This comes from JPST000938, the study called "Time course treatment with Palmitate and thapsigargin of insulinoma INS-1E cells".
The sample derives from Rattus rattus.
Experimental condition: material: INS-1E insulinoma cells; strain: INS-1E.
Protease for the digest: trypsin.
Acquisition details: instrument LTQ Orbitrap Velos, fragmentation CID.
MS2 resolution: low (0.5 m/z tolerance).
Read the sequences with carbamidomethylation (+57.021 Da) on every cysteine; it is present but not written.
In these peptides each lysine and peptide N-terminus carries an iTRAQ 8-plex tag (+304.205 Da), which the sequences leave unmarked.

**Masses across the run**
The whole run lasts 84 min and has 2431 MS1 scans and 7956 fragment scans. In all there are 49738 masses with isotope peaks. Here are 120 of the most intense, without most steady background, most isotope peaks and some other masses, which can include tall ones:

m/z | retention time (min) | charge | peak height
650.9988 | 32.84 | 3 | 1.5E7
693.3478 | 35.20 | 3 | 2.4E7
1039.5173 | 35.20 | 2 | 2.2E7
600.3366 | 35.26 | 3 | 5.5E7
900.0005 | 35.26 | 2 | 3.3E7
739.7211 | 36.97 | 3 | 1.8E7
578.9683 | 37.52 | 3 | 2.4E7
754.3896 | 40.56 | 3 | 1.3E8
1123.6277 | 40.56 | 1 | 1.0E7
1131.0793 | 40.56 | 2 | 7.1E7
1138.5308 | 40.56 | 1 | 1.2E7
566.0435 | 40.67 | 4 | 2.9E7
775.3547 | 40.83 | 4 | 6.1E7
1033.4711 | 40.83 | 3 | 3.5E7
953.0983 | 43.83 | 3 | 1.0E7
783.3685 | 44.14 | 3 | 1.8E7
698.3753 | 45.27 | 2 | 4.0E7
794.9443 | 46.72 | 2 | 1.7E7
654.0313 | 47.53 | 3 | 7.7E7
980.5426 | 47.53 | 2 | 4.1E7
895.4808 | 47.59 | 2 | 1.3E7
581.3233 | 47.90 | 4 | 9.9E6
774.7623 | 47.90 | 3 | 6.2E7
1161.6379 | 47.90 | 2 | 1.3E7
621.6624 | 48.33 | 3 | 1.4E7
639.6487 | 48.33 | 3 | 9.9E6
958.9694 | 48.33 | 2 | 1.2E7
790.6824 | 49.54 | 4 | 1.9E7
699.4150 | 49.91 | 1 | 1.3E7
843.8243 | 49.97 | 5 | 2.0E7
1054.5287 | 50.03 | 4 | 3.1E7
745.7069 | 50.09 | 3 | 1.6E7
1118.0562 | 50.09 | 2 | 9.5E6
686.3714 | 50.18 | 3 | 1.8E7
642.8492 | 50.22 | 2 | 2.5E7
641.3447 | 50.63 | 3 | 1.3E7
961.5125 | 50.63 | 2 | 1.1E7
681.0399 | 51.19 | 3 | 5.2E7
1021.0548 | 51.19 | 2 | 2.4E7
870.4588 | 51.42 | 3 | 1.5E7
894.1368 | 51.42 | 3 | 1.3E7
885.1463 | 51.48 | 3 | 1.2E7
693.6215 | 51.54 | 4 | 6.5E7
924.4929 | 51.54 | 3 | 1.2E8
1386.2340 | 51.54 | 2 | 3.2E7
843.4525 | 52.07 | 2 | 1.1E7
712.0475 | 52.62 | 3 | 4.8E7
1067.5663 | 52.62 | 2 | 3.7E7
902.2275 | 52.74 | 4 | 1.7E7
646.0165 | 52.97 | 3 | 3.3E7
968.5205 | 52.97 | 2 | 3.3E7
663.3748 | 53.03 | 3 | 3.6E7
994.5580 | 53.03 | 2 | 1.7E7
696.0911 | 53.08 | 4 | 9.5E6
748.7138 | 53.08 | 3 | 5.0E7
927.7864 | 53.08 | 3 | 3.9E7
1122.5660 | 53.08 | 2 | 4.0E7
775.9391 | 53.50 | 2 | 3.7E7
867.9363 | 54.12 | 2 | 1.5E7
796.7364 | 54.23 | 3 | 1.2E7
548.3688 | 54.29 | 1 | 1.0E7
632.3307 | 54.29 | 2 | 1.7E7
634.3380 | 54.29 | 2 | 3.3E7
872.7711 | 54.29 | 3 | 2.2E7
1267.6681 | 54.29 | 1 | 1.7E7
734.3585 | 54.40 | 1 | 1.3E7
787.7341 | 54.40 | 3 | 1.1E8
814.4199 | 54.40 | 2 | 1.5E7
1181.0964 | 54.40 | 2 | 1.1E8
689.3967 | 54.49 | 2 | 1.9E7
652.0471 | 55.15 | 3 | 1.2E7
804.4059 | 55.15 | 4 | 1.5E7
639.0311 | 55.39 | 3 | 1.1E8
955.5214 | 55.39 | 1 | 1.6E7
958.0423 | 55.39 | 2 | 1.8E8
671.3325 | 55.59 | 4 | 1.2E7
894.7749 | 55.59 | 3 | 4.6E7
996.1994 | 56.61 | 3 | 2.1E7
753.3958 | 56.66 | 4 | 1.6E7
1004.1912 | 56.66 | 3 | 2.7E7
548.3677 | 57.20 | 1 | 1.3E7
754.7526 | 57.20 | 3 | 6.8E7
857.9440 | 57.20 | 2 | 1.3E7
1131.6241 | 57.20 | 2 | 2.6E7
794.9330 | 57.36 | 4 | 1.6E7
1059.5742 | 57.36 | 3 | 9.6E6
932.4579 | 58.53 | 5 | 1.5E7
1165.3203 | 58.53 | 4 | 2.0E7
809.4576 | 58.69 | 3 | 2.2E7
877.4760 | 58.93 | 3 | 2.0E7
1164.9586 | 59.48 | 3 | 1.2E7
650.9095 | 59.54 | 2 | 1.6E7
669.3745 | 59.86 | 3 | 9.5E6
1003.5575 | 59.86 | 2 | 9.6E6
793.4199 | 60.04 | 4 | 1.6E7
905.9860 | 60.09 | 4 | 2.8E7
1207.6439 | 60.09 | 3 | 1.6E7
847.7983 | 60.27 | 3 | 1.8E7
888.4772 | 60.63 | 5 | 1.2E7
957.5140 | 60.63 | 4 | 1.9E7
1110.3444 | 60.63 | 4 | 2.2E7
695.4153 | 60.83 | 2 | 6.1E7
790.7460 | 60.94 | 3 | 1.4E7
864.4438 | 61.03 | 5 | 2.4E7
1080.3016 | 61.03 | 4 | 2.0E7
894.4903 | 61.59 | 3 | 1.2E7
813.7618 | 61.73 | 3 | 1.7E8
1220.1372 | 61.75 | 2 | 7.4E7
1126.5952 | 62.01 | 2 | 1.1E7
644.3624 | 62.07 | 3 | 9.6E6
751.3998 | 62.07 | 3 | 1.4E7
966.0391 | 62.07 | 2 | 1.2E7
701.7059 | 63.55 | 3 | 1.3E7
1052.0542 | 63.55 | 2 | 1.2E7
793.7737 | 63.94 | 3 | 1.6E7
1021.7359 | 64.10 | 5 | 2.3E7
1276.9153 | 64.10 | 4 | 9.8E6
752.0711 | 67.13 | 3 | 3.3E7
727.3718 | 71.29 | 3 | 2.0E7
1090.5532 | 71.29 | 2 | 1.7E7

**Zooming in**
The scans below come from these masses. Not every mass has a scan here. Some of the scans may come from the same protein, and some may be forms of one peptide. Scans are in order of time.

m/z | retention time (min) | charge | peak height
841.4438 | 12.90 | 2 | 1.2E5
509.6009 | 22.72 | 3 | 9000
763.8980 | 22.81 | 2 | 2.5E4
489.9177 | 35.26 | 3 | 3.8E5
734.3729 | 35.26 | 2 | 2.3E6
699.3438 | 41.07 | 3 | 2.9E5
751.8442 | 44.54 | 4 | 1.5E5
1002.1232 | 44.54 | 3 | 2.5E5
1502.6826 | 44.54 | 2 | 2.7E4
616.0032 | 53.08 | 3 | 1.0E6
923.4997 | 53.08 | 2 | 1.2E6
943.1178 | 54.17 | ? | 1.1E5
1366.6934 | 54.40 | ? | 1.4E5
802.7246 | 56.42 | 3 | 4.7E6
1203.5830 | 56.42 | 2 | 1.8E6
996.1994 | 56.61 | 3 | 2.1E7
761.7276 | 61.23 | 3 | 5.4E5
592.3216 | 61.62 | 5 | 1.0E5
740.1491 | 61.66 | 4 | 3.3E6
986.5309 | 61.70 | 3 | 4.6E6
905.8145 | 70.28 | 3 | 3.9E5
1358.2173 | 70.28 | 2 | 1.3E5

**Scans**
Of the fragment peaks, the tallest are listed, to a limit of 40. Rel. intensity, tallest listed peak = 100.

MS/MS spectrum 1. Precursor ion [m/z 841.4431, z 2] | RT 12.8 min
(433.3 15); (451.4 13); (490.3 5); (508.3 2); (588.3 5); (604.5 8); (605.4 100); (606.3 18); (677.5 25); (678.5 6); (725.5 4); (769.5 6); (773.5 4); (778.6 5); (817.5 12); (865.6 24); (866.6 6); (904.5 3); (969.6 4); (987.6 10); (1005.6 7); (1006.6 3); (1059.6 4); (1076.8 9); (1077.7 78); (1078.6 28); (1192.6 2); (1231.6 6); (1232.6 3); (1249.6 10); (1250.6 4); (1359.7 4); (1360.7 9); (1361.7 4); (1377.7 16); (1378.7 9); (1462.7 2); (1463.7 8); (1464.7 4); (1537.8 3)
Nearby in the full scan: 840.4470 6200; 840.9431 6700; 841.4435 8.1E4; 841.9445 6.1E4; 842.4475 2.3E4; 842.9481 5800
Best candidate: QGDPDSTPEK
Reliability: near certain
Protein: DnaJ homolog subfamily C member 12 (Dnajc12, Q925T0, Rattus norvegicus)
Explained peaks: b3 at 605.4, y7 at 1077.7, y7 iso1 at 1078.6, y3 at 677.5, y5 at 865.6, b3 iso1 at 606.3, b1 at 433.3, y1 at 451.4, b5 at 817.5, y9 at 1249.6, b7-H2O at 987.6, b7 at 1005.6, b9 at 1231.6, y5 iso1 at 866.6, y3 iso1 at 678.5, b2 at 490.3, b3-NH3 at 588.3, y4 at 778.6, y7-H2O at 1059.6, y9 iso1 at 1250.6, b6 at 904.5, b7 iso1 at 1006.6, y8 at 1192.6

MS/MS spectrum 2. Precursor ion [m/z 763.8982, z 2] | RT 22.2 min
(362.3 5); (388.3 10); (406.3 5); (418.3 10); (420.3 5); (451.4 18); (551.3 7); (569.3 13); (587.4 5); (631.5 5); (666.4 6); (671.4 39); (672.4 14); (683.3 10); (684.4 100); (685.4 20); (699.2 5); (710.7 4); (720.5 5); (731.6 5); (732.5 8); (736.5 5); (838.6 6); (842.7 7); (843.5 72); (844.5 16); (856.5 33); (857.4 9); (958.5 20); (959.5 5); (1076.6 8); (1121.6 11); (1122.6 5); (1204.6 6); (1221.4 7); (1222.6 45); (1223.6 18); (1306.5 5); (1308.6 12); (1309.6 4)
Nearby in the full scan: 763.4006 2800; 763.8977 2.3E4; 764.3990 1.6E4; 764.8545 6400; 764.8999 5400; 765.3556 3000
Best candidate: TYDGDGYK
Reliability: near certain
Protein: Diphosphoinositol polyphosphate phosphohydrolase 1 (Nudt3, Q566C7, Rattus norvegicus)
Explained peaks: b3 at 684.4, y5 at 843.5, y3 at 671.4, b5 at 856.5, b3 iso1 at 685.4, y6 at 958.5, y1 at 451.4, y5 iso1 at 844.5, y3 iso1 at 672.4, b2 at 569.3, y7 at 1121.6, b5 iso1 at 857.4, b7 at 1076.6, b2-H2O at 551.3, b3-H2O at 666.4, b1 at 406.3, y6 iso1 at 959.5, y7 iso1 at 1122.6

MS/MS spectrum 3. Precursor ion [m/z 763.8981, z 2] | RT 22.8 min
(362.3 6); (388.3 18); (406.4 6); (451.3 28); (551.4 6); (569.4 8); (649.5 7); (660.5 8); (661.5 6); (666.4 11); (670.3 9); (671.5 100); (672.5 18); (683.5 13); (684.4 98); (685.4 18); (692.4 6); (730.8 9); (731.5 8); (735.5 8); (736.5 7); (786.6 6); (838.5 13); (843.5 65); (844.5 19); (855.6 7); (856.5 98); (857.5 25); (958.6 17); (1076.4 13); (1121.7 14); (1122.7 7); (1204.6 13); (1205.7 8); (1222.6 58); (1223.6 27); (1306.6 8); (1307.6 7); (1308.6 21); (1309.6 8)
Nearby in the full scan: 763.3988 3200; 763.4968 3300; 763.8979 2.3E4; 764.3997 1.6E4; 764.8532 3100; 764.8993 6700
Same precursor as scan 2. Recurring here: scan 2's b2, b3, b5, y1, y3, y5, y6 and y7.
Best candidate: TYDGDGYK
Reliability: near certain
Protein: Diphosphoinositol polyphosphate phosphohydrolase 1 (Nudt3, Q566C7, Rattus norvegicus)
Explained peaks: y3 at 671.5, b3 at 684.4, b5 at 856.5, y5 at 843.5, y1 at 451.3, b5 iso1 at 857.5, y5 iso1 at 844.5, b3 iso1 at 685.4, y3 iso1 at 672.5, y6 at 958.6, y7 at 1121.7, b5-H2O at 838.5, b3-H2O at 666.4, b2 at 569.4, y7 iso1 at 1122.7, y4 at 786.6, b2-H2O at 551.4, b1 at 406.4

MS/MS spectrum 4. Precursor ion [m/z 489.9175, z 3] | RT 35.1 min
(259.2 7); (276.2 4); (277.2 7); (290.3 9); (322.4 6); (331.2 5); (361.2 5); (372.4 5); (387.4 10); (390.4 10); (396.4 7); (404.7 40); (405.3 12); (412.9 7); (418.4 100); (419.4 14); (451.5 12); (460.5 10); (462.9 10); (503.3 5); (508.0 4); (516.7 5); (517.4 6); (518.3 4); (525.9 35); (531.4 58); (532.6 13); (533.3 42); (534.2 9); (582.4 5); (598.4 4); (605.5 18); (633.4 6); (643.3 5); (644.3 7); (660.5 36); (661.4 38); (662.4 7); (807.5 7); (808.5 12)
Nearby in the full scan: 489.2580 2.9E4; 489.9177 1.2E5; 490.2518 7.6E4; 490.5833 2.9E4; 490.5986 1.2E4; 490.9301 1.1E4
Best candidate: LLEM(ox)QDGADR
Reliability: near certain
Protein: Kinetochore protein Spc24 (Spc24, D4A1C5, Rattus norvegicus)
Explained peaks: b1 or y4 at 418.4, b2 at 531.4, y5 at 533.3, y7++ at 404.7, y6 at 661.4, b3 at 660.5, y9++ or b6++ at 525.9, b2 iso1 at 532.6, y7 at 808.5, y8-H2O++ at 460.5, a1 at 390.4, y2 at 290.3, y5 iso1 at 534.2, y6 iso1 at 662.4, b4 at 807.5, y6-NH3 at 644.3, y3 at 361.2

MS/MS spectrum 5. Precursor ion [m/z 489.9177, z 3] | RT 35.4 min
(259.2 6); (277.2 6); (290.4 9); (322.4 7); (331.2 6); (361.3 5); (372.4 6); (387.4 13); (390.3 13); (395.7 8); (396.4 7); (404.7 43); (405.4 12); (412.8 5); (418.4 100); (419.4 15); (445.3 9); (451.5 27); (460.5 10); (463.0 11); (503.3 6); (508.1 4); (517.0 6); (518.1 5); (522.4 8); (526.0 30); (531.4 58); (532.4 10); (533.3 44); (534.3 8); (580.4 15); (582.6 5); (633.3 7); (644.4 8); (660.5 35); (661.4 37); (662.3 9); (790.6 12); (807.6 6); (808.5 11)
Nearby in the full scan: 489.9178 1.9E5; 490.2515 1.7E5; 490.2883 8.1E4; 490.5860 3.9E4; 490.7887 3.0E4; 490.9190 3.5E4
Same precursor as scan 4 and at about the same time. Recurring here: that scan's b3, b4, y2, y3, y5, y6, y7 and y7++.
Best candidate: LLEM(ox)QDGADR
Reliability: near certain
Protein: Kinetochore protein Spc24 (Spc24, D4A1C5, Rattus norvegicus)
Explained peaks: b1 or y4 at 418.4, b2 at 531.4, y5 at 533.3, y7++ at 404.7, y6 at 661.4, b3 at 660.5, y9++ or b6++ at 526.0, a1 at 390.3, y7 at 808.5, y8-H2O++ at 460.5, b2 iso1 at 532.4, y2 at 290.4, y6 iso1 at 662.3, y6-NH3 at 644.4, y5 iso1 at 534.3, b4 at 807.6, y3 at 361.3

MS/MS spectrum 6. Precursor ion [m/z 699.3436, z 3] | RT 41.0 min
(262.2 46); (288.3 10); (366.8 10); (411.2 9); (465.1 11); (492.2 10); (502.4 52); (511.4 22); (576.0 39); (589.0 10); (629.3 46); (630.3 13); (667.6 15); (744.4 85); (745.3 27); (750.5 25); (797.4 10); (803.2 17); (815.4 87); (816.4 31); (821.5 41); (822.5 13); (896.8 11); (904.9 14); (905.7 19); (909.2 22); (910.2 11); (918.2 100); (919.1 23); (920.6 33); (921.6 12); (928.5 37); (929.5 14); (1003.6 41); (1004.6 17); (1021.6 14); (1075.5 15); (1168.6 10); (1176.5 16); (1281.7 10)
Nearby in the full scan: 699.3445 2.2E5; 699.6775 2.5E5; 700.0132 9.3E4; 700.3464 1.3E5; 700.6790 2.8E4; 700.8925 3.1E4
Best candidate: SQTEAVTFLAN(deam)HDDSR
Reliability: near certain
Protein: DNA polymerase delta interacting protein 2 (Poldip2, A0A8I6A984, Rattus norvegicus)
Explained peaks: b14++ at 918.2, y7 at 815.4, y6 at 744.4, y2 at 262.2, y5 at 629.3, b7-H2O at 1003.6, b5 at 821.5, b8-H2O++ at 576.0, y8 at 928.5, b6 at 920.6, y7 iso1 at 816.4, y6 iso1 at 745.3, b4 at 750.5, b14-H2O++ at 909.2, b7++ at 511.4, b12++ at 803.2, y10 at 1176.5, y9 at 1075.5, b7 at 1021.6, y8 iso1 at 929.5, y5 iso1 at 630.3, b5 iso1 at 822.5, b6 iso1 at 921.6, y8++ at 465.1, y7-H2O at 797.4, y4 at 492.2, b8 at 1168.6, y10++ at 589.0, b9 at 1281.7, b5++ at 411.2

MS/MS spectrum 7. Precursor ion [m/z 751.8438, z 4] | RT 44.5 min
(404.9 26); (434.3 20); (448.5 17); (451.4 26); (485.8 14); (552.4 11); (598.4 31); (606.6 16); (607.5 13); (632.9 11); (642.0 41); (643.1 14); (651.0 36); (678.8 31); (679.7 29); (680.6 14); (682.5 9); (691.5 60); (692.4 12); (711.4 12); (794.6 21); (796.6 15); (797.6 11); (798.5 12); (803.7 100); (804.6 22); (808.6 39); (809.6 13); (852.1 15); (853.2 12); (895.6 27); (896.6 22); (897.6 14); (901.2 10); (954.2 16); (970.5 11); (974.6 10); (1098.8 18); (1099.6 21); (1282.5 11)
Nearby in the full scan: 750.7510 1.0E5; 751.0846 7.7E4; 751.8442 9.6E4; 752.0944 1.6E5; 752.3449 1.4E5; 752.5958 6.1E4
Best candidate: ECCDTQDSVSCFSTQSPLM(ox)K
Reliability: near certain
Protein: Vitamin D-binding protein (Gc, P04276, Rattus norvegicus)
Explained peaks: y11++ at 803.7, y4 at 808.6, b8++ at 651.0, y2 at 598.4, y5 at 895.6, y1 at 451.4, y4++ at 404.9, y11-H2O++ at 794.6, b1 at 434.3, y5++ at 448.5, y14++ at 954.2, y8++ at 606.6, y4 iso1 at 809.6, y3 at 711.4, b5 at 970.5, b8-H2O at 1282.5

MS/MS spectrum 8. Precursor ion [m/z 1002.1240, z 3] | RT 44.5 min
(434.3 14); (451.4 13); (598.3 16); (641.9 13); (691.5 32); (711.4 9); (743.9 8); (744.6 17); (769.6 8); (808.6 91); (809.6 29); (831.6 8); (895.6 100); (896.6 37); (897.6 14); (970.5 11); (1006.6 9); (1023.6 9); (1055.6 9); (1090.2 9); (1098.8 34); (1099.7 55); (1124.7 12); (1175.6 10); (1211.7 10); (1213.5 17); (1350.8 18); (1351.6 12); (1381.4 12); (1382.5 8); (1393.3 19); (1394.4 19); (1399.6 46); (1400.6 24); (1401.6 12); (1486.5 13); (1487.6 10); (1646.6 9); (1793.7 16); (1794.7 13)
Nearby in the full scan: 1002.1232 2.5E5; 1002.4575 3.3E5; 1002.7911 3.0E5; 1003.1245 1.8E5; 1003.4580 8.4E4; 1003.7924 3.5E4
Same neutral mass as scan 7, at another charge and at about the same time. Recurring here: that scan's b1, b5, y1, y2, y3, y4 and y5.
Best candidate: ECCDTQDSVSCFSTQSPLM(ox)K
Reliability: near certain
Protein: Vitamin D-binding protein (Gc, P04276, Rattus norvegicus)
Explained peaks: y5 at 895.6, y4 at 808.6, b9 at 1399.6, b16++ or b6 at 1098.8, y4 iso1 at 809.6, b9 iso1 at 1400.6, b7 at 1213.5, b12 at 1793.7, y2 at 598.3, b1 at 434.3, b10 at 1486.5, b12 iso1 at 1794.7, y1 at 451.4, y7 at 1124.7, b5 at 970.5, y8 at 1211.7, b10 iso1 at 1487.6, y6-NH3 at 1006.6, b16-H2O++ at 1090.2, y6 at 1023.6, y3 at 711.4, b15++ at 1055.6, b11 at 1646.6, b10++ at 743.9

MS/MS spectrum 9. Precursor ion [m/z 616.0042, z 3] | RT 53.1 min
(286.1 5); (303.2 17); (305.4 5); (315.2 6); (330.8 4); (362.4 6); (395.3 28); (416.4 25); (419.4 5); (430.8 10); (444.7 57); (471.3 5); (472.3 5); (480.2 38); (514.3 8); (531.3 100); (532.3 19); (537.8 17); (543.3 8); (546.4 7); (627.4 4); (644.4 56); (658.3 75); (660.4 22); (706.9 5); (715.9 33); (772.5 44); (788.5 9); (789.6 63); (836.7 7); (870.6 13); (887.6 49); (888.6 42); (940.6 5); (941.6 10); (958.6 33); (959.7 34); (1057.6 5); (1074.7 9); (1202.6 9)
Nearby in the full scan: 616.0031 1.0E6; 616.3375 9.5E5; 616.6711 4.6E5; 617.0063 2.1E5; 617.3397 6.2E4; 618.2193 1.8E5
Best candidate: GGLQEVADQLDLQR
Reliability: near certain
Protein: poly(A)-specific ribonuclease (Cnot8, A6HEQ7, Rattus norvegicus)
Explained peaks: y4 at 531.3, b10++ or y11++ at 658.3, b5 at 789.6, y7++ at 444.7, y5 at 644.4, y7 at 887.6, y6 at 772.5, y8++ or b7++ at 480.2, b7 at 959.7, y8 at 958.6, b11++ at 715.9, b5++ at 395.3, y3 at 416.4, b4 at 660.4, y2 at 303.2, b8++ at 537.8, b6-H2O at 870.6, b7-H2O at 941.6, b8 at 1074.7, b9 at 1202.6, b13++ at 836.7, b1 at 362.4, b11-H2O++ at 706.9, y8-H2O at 940.6, y9 at 1057.6, b2 at 419.4, y5-NH3 at 627.4, b4++ at 330.8

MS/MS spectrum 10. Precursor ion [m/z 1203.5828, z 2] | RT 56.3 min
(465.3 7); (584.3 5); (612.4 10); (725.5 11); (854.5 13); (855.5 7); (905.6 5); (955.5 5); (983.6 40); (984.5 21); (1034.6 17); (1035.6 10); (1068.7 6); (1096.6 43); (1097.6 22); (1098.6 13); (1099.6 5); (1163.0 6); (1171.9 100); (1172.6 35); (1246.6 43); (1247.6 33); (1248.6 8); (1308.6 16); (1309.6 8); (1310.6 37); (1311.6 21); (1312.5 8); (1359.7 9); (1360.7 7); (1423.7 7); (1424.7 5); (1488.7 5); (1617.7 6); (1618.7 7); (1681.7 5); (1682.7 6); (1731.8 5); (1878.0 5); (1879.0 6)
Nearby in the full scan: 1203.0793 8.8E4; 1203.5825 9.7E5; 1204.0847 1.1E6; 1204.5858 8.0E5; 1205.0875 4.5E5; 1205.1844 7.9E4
Best candidate: CFIEEIPDETM(ox)VIGNYR
Reliability: very likely
Protein: Tmed4 protein (Tmed4, B5DEM3, Rattus norvegicus)
Explained peaks: b6 at 1096.6, b5 at 983.6, y11 at 1310.6, b6 iso1 at 1097.6, y11 iso1 at 1311.6, b5 iso1 at 984.5, b8 at 1308.6, b4 at 854.5, y9 at 1098.6, b3 at 725.5, b2 at 612.4, b8 iso1 at 1309.6, y12 at 1423.7, b1 at 465.3, b4 iso1 at 855.5, a6 at 1068.7, y12 iso1 at 1424.7, a2 at 584.3, y9 iso1 at 1099.6, a5 at 955.5

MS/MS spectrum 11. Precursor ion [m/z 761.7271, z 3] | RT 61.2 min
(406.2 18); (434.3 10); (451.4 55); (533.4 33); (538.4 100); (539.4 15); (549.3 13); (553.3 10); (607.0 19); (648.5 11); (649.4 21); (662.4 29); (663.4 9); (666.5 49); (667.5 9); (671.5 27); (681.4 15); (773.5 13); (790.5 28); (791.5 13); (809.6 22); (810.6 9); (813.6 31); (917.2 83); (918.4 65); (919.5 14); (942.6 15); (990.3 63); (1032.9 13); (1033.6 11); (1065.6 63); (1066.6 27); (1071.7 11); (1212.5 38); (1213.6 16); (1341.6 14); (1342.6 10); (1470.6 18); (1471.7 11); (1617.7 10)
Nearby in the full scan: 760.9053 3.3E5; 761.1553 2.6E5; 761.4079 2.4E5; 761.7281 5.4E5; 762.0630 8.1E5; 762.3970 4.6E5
Best candidate: EDIQQFFEEFQSK
Reliability: near certain
Protein: Putative E3 ubiquitin-protein ligase UBR7 (Ubr7, F7F1G3, Rattus norvegicus)
Explained peaks: y2 at 538.4, b12++ at 917.2, b6 at 1065.6, y1 at 451.4, y3 at 666.5, b7 at 1212.5, b6++ at 533.4, y4 at 813.6, b3 at 662.4, b4 at 790.5, b8++ at 671.5, b6 iso1 at 1066.6, b10++ at 809.6, y3-NH3 at 649.4, b7++ at 607.0, a1 at 406.2, b9 at 1470.6, b7 iso1 at 1213.6, y5 at 942.6, y2 iso1 at 539.4, b8 at 1341.6, b4 iso1 at 791.5, b4-NH3 at 773.5, b2 at 549.3, y6 at 1071.7, y3-H2O at 648.5, b9 iso1 at 1471.7, b1 at 434.3, b10 at 1617.7, b8 iso1 at 1342.6, y3 iso1 at 667.5, b3 iso1 at 663.4

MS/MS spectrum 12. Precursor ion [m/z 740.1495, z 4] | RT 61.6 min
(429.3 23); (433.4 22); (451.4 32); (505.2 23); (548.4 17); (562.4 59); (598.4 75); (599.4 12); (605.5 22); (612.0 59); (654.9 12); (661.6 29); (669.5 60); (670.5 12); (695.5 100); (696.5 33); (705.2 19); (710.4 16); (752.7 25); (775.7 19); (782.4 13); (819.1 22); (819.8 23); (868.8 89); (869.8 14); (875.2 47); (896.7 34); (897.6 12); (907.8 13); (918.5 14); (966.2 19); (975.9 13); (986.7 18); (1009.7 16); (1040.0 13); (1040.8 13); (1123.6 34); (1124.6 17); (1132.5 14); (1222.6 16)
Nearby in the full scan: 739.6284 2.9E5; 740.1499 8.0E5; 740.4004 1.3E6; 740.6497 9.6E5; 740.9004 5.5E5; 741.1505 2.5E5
Best candidate: QDM(ox)PSEDVVSLQVSLINLAM(ox)K
Reliability: near certain
Protein: Vacuolar protein sorting-associated protein 35 (Vps35, A0A8I6AI89, Rattus norvegicus)
Explained peaks: b3 at 695.5, y13++ at 868.8, y2 at 598.4, y3 at 669.5, b8++ at 612.0, b13++ at 875.2, b7 at 1123.6, y5 at 896.7, b3 iso1 at 696.5, y1 at 451.4, b11-H2O++ at 752.7, y8++ at 605.5, y12++ at 819.1, b1 at 433.4, b10++ at 705.2, y11++ at 775.7, b15-H2O++ at 966.2, b7 iso1 at 1124.6, b2 at 548.4, y6 at 1009.7, b8 at 1222.6, y18++ at 1132.5, b14++ or y14++ at 918.5, y15++ at 975.9, y3 iso1 at 670.5, y9++ at 654.9, y5 iso1 at 897.6, y2 iso1 at 599.4

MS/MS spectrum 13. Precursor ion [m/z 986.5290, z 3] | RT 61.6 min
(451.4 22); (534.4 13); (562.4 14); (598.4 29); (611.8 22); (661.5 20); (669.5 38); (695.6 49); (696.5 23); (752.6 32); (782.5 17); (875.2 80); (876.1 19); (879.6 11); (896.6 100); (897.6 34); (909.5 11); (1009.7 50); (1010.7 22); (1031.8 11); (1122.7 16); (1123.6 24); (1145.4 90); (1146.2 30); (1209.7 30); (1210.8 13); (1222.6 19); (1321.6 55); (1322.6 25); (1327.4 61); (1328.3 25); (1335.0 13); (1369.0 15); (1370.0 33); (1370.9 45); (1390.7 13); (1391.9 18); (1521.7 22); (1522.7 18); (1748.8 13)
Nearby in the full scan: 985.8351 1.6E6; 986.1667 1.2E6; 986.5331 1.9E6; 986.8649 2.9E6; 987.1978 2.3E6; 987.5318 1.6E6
The same neutral mass as scan 12, at another charge and at about the same time. The peaks in common include that scan's b8, b8++, b13++, y1, y2, y3, y5 and y6.
Best candidate: QDM(ox)PSEDVVSLQVSLINLAM(ox)K
Reliability: near certain
Protein: Vacuolar protein sorting-associated protein 35 (Vps35, A0A8I6AI89, Rattus norvegicus)
Explained peaks: y5 at 896.6, b18++ at 1145.4, b13++ at 875.2, b9 at 1321.6, y6 at 1009.7, y3 at 669.5, y5 iso1 at 897.6, b11-H2O++ at 752.6, y8 at 1209.7, y2 at 598.4, b9 iso1 at 1322.6, b7 at 1123.6, y6 iso1 at 1010.7, b11 at 1521.7, y1 at 451.4, b8++ at 611.8, b9++ at 661.5, b8 at 1222.6, b11 iso1 at 1522.7, y4 at 782.5, y7 at 1122.7, b10-H2O at 1390.7, y8 iso1 at 1210.8, b13 at 1748.8, y5-NH3 or b5 at 879.6, b16++ at 1031.8

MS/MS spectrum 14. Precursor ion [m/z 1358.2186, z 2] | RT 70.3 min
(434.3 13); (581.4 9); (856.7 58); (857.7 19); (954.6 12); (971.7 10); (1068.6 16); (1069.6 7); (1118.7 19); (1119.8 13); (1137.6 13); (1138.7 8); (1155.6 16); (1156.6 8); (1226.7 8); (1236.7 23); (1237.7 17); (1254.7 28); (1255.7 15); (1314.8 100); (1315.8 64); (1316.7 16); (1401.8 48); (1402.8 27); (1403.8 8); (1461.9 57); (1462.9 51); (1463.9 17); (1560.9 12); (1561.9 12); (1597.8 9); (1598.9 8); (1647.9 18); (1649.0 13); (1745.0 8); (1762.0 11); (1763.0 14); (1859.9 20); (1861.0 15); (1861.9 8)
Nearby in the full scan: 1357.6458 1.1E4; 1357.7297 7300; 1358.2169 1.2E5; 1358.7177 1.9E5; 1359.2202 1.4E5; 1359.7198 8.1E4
Best candidate: EFTGSQNSVFPVFDNLLLLDR
Reliability: near certain
Protein: Vacuolar protein sorting-associated protein 33A (Vps33a, Q63615, Rattus norvegicus)
Explained peaks: y11 at 1314.8, y11 iso1 at 1315.8, y7 at 856.7, y12 at 1461.9, y12 iso1 at 1462.9, b10 at 1401.8, b9 at 1254.7, b10 iso1 at 1402.8, b9-H2O at 1236.7, b14 at 1859.9, y9 at 1118.7, y7 iso1 at 857.7, y14 at 1647.9, b8 at 1155.6, b7 at 1068.6, b14 iso1 at 1861.0, b9 iso1 at 1255.7, y15 iso1 at 1763.0, y9 iso1 at 1119.8, b1 at 434.3, b8-H2O at 1137.6, y14 iso1 at 1649.0, b6 at 954.6, y13 iso1 at 1561.9, y13 at 1560.9, y15 at 1762.0, y8 at 971.7, b2 at 581.4, b12 at 1597.8, b8 iso1 at 1156.6, b13 at 1745.0, b12 iso1 at 1598.9, a9 at 1226.7, b7 iso1 at 1069.6

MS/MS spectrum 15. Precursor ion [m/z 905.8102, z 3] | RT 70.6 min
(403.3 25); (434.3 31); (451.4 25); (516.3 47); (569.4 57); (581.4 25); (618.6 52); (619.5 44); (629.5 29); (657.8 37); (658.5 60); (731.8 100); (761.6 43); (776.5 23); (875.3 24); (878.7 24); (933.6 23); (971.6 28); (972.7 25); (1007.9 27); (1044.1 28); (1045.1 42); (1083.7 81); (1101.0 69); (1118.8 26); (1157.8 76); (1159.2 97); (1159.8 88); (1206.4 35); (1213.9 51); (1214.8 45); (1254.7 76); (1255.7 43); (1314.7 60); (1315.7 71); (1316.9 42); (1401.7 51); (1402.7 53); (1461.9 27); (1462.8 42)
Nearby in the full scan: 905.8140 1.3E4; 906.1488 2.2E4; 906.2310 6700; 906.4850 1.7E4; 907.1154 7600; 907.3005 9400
Same neutral mass as scan 14, in a different charge state and at about the same time. Recurring here: that scan's b1, b2, b9, b10, y8, y9, y11 and y12.
Best candidate: EFTGSQNSVFPVFDNLLLLDR
Reliability: very likely
Protein: Vacuolar protein sorting-associated protein 33A (Vps33a, Q63615, Rattus norvegicus)
Explained peaks: y12++ at 731.8, b9 at 1254.7, b17++ at 1101.0, y11 at 1314.7, b10 iso1 at 1402.7, b19++ at 1213.9, b10 at 1401.7, y4 at 516.3, b9 iso1 at 1255.7, y11++ at 657.8, b1 at 434.3, y5 at 629.5, y8 at 971.6, b16++ at 1044.1, y12 at 1461.9, y9 at 1118.8, y3 at 403.3, b2 at 581.4

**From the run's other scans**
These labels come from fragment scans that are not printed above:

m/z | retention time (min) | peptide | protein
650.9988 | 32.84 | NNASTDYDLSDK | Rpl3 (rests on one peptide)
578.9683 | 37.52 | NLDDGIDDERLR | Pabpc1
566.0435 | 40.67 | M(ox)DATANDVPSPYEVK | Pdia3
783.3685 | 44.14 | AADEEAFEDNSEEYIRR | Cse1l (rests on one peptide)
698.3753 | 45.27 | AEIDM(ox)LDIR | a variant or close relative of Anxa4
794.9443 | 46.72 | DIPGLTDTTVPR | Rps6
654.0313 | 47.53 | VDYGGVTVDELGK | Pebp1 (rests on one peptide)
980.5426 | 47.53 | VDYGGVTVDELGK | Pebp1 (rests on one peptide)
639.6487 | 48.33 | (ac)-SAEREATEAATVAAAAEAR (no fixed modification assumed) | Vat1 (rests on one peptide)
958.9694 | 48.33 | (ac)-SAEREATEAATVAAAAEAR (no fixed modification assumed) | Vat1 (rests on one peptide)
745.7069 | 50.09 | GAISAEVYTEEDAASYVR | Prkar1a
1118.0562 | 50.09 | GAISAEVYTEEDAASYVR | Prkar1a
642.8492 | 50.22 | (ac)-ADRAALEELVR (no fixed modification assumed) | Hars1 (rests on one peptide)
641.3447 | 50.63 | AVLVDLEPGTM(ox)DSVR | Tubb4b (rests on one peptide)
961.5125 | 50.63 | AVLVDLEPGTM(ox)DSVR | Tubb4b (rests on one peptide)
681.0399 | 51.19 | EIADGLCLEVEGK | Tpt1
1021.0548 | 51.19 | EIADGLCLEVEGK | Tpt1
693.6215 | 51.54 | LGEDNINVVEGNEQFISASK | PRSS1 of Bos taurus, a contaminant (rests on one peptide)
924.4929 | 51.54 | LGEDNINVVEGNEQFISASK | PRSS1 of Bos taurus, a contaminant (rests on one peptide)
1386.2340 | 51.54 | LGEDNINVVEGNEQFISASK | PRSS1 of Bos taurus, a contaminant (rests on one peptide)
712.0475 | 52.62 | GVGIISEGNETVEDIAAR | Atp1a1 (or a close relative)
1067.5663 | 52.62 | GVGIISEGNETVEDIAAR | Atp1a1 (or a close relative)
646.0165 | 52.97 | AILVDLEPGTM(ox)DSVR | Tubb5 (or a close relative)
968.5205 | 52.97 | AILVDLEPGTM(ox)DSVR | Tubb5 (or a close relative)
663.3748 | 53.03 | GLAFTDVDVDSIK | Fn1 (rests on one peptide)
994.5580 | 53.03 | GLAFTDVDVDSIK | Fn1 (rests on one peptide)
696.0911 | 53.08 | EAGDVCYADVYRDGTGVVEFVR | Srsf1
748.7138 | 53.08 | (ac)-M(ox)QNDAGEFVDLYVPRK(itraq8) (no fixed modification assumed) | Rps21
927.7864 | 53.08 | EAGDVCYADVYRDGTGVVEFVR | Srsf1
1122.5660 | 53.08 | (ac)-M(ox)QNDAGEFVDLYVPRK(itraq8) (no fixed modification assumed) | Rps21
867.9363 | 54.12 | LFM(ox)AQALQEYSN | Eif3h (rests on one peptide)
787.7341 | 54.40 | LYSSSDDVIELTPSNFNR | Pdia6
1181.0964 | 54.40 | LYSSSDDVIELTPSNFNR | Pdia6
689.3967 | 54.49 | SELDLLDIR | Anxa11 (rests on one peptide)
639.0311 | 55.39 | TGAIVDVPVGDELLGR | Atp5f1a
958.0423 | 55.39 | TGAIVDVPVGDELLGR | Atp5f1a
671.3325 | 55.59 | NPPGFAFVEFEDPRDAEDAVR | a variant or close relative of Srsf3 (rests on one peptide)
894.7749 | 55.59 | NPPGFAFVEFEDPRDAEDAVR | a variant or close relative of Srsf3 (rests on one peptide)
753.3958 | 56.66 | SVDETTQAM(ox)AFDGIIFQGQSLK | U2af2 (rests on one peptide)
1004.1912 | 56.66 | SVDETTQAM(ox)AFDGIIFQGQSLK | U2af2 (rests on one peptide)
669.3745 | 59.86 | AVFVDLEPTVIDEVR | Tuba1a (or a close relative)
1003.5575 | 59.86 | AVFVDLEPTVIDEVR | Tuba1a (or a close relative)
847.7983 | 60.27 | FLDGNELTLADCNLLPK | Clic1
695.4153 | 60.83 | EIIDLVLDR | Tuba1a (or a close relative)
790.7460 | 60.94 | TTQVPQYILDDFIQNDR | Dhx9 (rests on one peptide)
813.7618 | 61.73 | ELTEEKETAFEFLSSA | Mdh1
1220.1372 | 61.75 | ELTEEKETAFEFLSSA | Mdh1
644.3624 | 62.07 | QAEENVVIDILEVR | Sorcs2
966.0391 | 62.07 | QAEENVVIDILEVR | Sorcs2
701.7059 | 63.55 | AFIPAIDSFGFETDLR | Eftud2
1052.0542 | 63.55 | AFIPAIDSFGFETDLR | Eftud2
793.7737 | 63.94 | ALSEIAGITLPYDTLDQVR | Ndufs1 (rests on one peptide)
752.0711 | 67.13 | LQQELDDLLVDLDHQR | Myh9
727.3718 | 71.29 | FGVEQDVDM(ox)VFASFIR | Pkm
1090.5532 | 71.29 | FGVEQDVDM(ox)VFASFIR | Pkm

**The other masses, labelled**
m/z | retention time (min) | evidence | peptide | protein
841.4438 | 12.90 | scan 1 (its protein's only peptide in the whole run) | QGDPDSTPEK | Dnajc12 (rests on one peptide)
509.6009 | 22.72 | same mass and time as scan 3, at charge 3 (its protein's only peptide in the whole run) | TYDGDGYK | Nudt3 (rests on one peptide)
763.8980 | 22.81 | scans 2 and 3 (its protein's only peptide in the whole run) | TYDGDGYK | Nudt3 (rests on one peptide)
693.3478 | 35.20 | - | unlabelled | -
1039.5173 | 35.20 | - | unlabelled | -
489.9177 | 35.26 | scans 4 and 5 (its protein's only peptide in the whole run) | LLEM(ox)QDGADR | Spc24 (rests on one peptide)
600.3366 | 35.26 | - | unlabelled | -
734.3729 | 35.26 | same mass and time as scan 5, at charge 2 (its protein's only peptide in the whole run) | LLEM(ox)QDGADR | Spc24 (rests on one peptide)
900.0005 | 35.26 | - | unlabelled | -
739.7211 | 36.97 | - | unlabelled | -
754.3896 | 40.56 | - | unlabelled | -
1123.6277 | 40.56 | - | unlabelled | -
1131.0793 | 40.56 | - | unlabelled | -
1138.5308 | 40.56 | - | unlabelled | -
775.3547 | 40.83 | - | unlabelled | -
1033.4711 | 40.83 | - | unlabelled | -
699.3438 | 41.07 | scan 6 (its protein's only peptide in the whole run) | SQTEAVTFLAN(deam)HDDSR | Poldip2 (rests on one peptide)
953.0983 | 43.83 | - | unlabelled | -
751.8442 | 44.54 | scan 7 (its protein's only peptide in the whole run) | ECCDTQDSVSCFSTQSPLM(ox)K | Gc (rests on one peptide)
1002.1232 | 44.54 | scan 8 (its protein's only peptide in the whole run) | ECCDTQDSVSCFSTQSPLM(ox)K | Gc (rests on one peptide)
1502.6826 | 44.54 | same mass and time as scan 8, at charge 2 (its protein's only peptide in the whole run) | ECCDTQDSVSCFSTQSPLM(ox)K | Gc (rests on one peptide)
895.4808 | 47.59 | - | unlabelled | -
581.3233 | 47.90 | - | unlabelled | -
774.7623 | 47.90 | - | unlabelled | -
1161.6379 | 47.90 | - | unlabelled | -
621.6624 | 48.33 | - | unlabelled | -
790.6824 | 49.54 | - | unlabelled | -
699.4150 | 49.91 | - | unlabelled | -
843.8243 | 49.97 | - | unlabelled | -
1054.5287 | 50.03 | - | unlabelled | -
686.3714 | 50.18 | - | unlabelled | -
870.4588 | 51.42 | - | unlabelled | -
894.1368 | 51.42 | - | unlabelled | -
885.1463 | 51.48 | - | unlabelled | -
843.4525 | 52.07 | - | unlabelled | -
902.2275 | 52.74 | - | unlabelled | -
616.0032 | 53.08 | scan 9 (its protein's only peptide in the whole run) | GGLQEVADQLDLQR | Cnot8 (rests on one peptide)
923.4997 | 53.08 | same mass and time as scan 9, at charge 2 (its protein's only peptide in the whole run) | GGLQEVADQLDLQR | Cnot8 (rests on one peptide)
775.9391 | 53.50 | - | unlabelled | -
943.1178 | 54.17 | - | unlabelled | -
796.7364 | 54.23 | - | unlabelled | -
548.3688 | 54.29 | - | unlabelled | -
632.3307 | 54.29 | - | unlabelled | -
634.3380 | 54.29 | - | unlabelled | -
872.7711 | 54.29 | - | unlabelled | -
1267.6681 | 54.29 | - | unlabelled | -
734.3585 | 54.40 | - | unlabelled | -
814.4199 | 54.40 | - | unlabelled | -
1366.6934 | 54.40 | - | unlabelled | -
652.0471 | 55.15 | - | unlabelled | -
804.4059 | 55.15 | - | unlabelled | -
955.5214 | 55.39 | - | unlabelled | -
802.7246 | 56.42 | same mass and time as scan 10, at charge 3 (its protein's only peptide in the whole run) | CFIEEIPDETM(ox)VIGNYR | Tmed4 (rests on one peptide)
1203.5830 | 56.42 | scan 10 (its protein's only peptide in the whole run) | CFIEEIPDETM(ox)VIGNYR | Tmed4 (rests on one peptide)
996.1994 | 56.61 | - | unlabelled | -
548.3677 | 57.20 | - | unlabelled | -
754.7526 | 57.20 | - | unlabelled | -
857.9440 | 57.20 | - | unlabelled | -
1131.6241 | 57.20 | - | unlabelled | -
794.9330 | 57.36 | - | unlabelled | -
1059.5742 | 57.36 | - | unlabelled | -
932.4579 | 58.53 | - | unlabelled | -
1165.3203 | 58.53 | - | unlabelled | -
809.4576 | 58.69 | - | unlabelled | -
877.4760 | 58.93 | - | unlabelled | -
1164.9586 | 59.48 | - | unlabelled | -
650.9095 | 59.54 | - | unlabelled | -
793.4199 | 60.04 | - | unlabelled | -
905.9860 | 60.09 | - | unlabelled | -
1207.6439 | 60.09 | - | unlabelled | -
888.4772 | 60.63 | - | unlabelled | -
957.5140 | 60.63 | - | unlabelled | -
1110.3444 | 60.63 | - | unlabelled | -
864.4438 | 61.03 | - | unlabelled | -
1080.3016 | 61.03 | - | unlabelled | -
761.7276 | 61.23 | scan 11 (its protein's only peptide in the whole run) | EDIQQFFEEFQSK | Ubr7 (rests on one peptide)
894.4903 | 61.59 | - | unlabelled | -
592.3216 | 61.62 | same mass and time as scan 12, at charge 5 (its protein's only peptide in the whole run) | QDM(ox)PSEDVVSLQVSLINLAM(ox)K | Vps35 (rests on one peptide)
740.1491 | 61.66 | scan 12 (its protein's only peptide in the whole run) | QDM(ox)PSEDVVSLQVSLINLAM(ox)K | Vps35 (rests on one peptide)
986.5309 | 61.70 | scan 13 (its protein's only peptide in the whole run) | QDM(ox)PSEDVVSLQVSLINLAM(ox)K | Vps35 (rests on one peptide)
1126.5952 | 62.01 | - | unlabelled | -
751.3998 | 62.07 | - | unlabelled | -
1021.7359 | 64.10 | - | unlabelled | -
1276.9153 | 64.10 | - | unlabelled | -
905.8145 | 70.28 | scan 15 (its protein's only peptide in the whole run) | EFTGSQNSVFPVFDNLLLLDR | Vps33a (rests on one peptide)
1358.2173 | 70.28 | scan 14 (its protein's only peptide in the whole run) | EFTGSQNSVFPVFDNLLLLDR | Vps33a (rests on one peptide)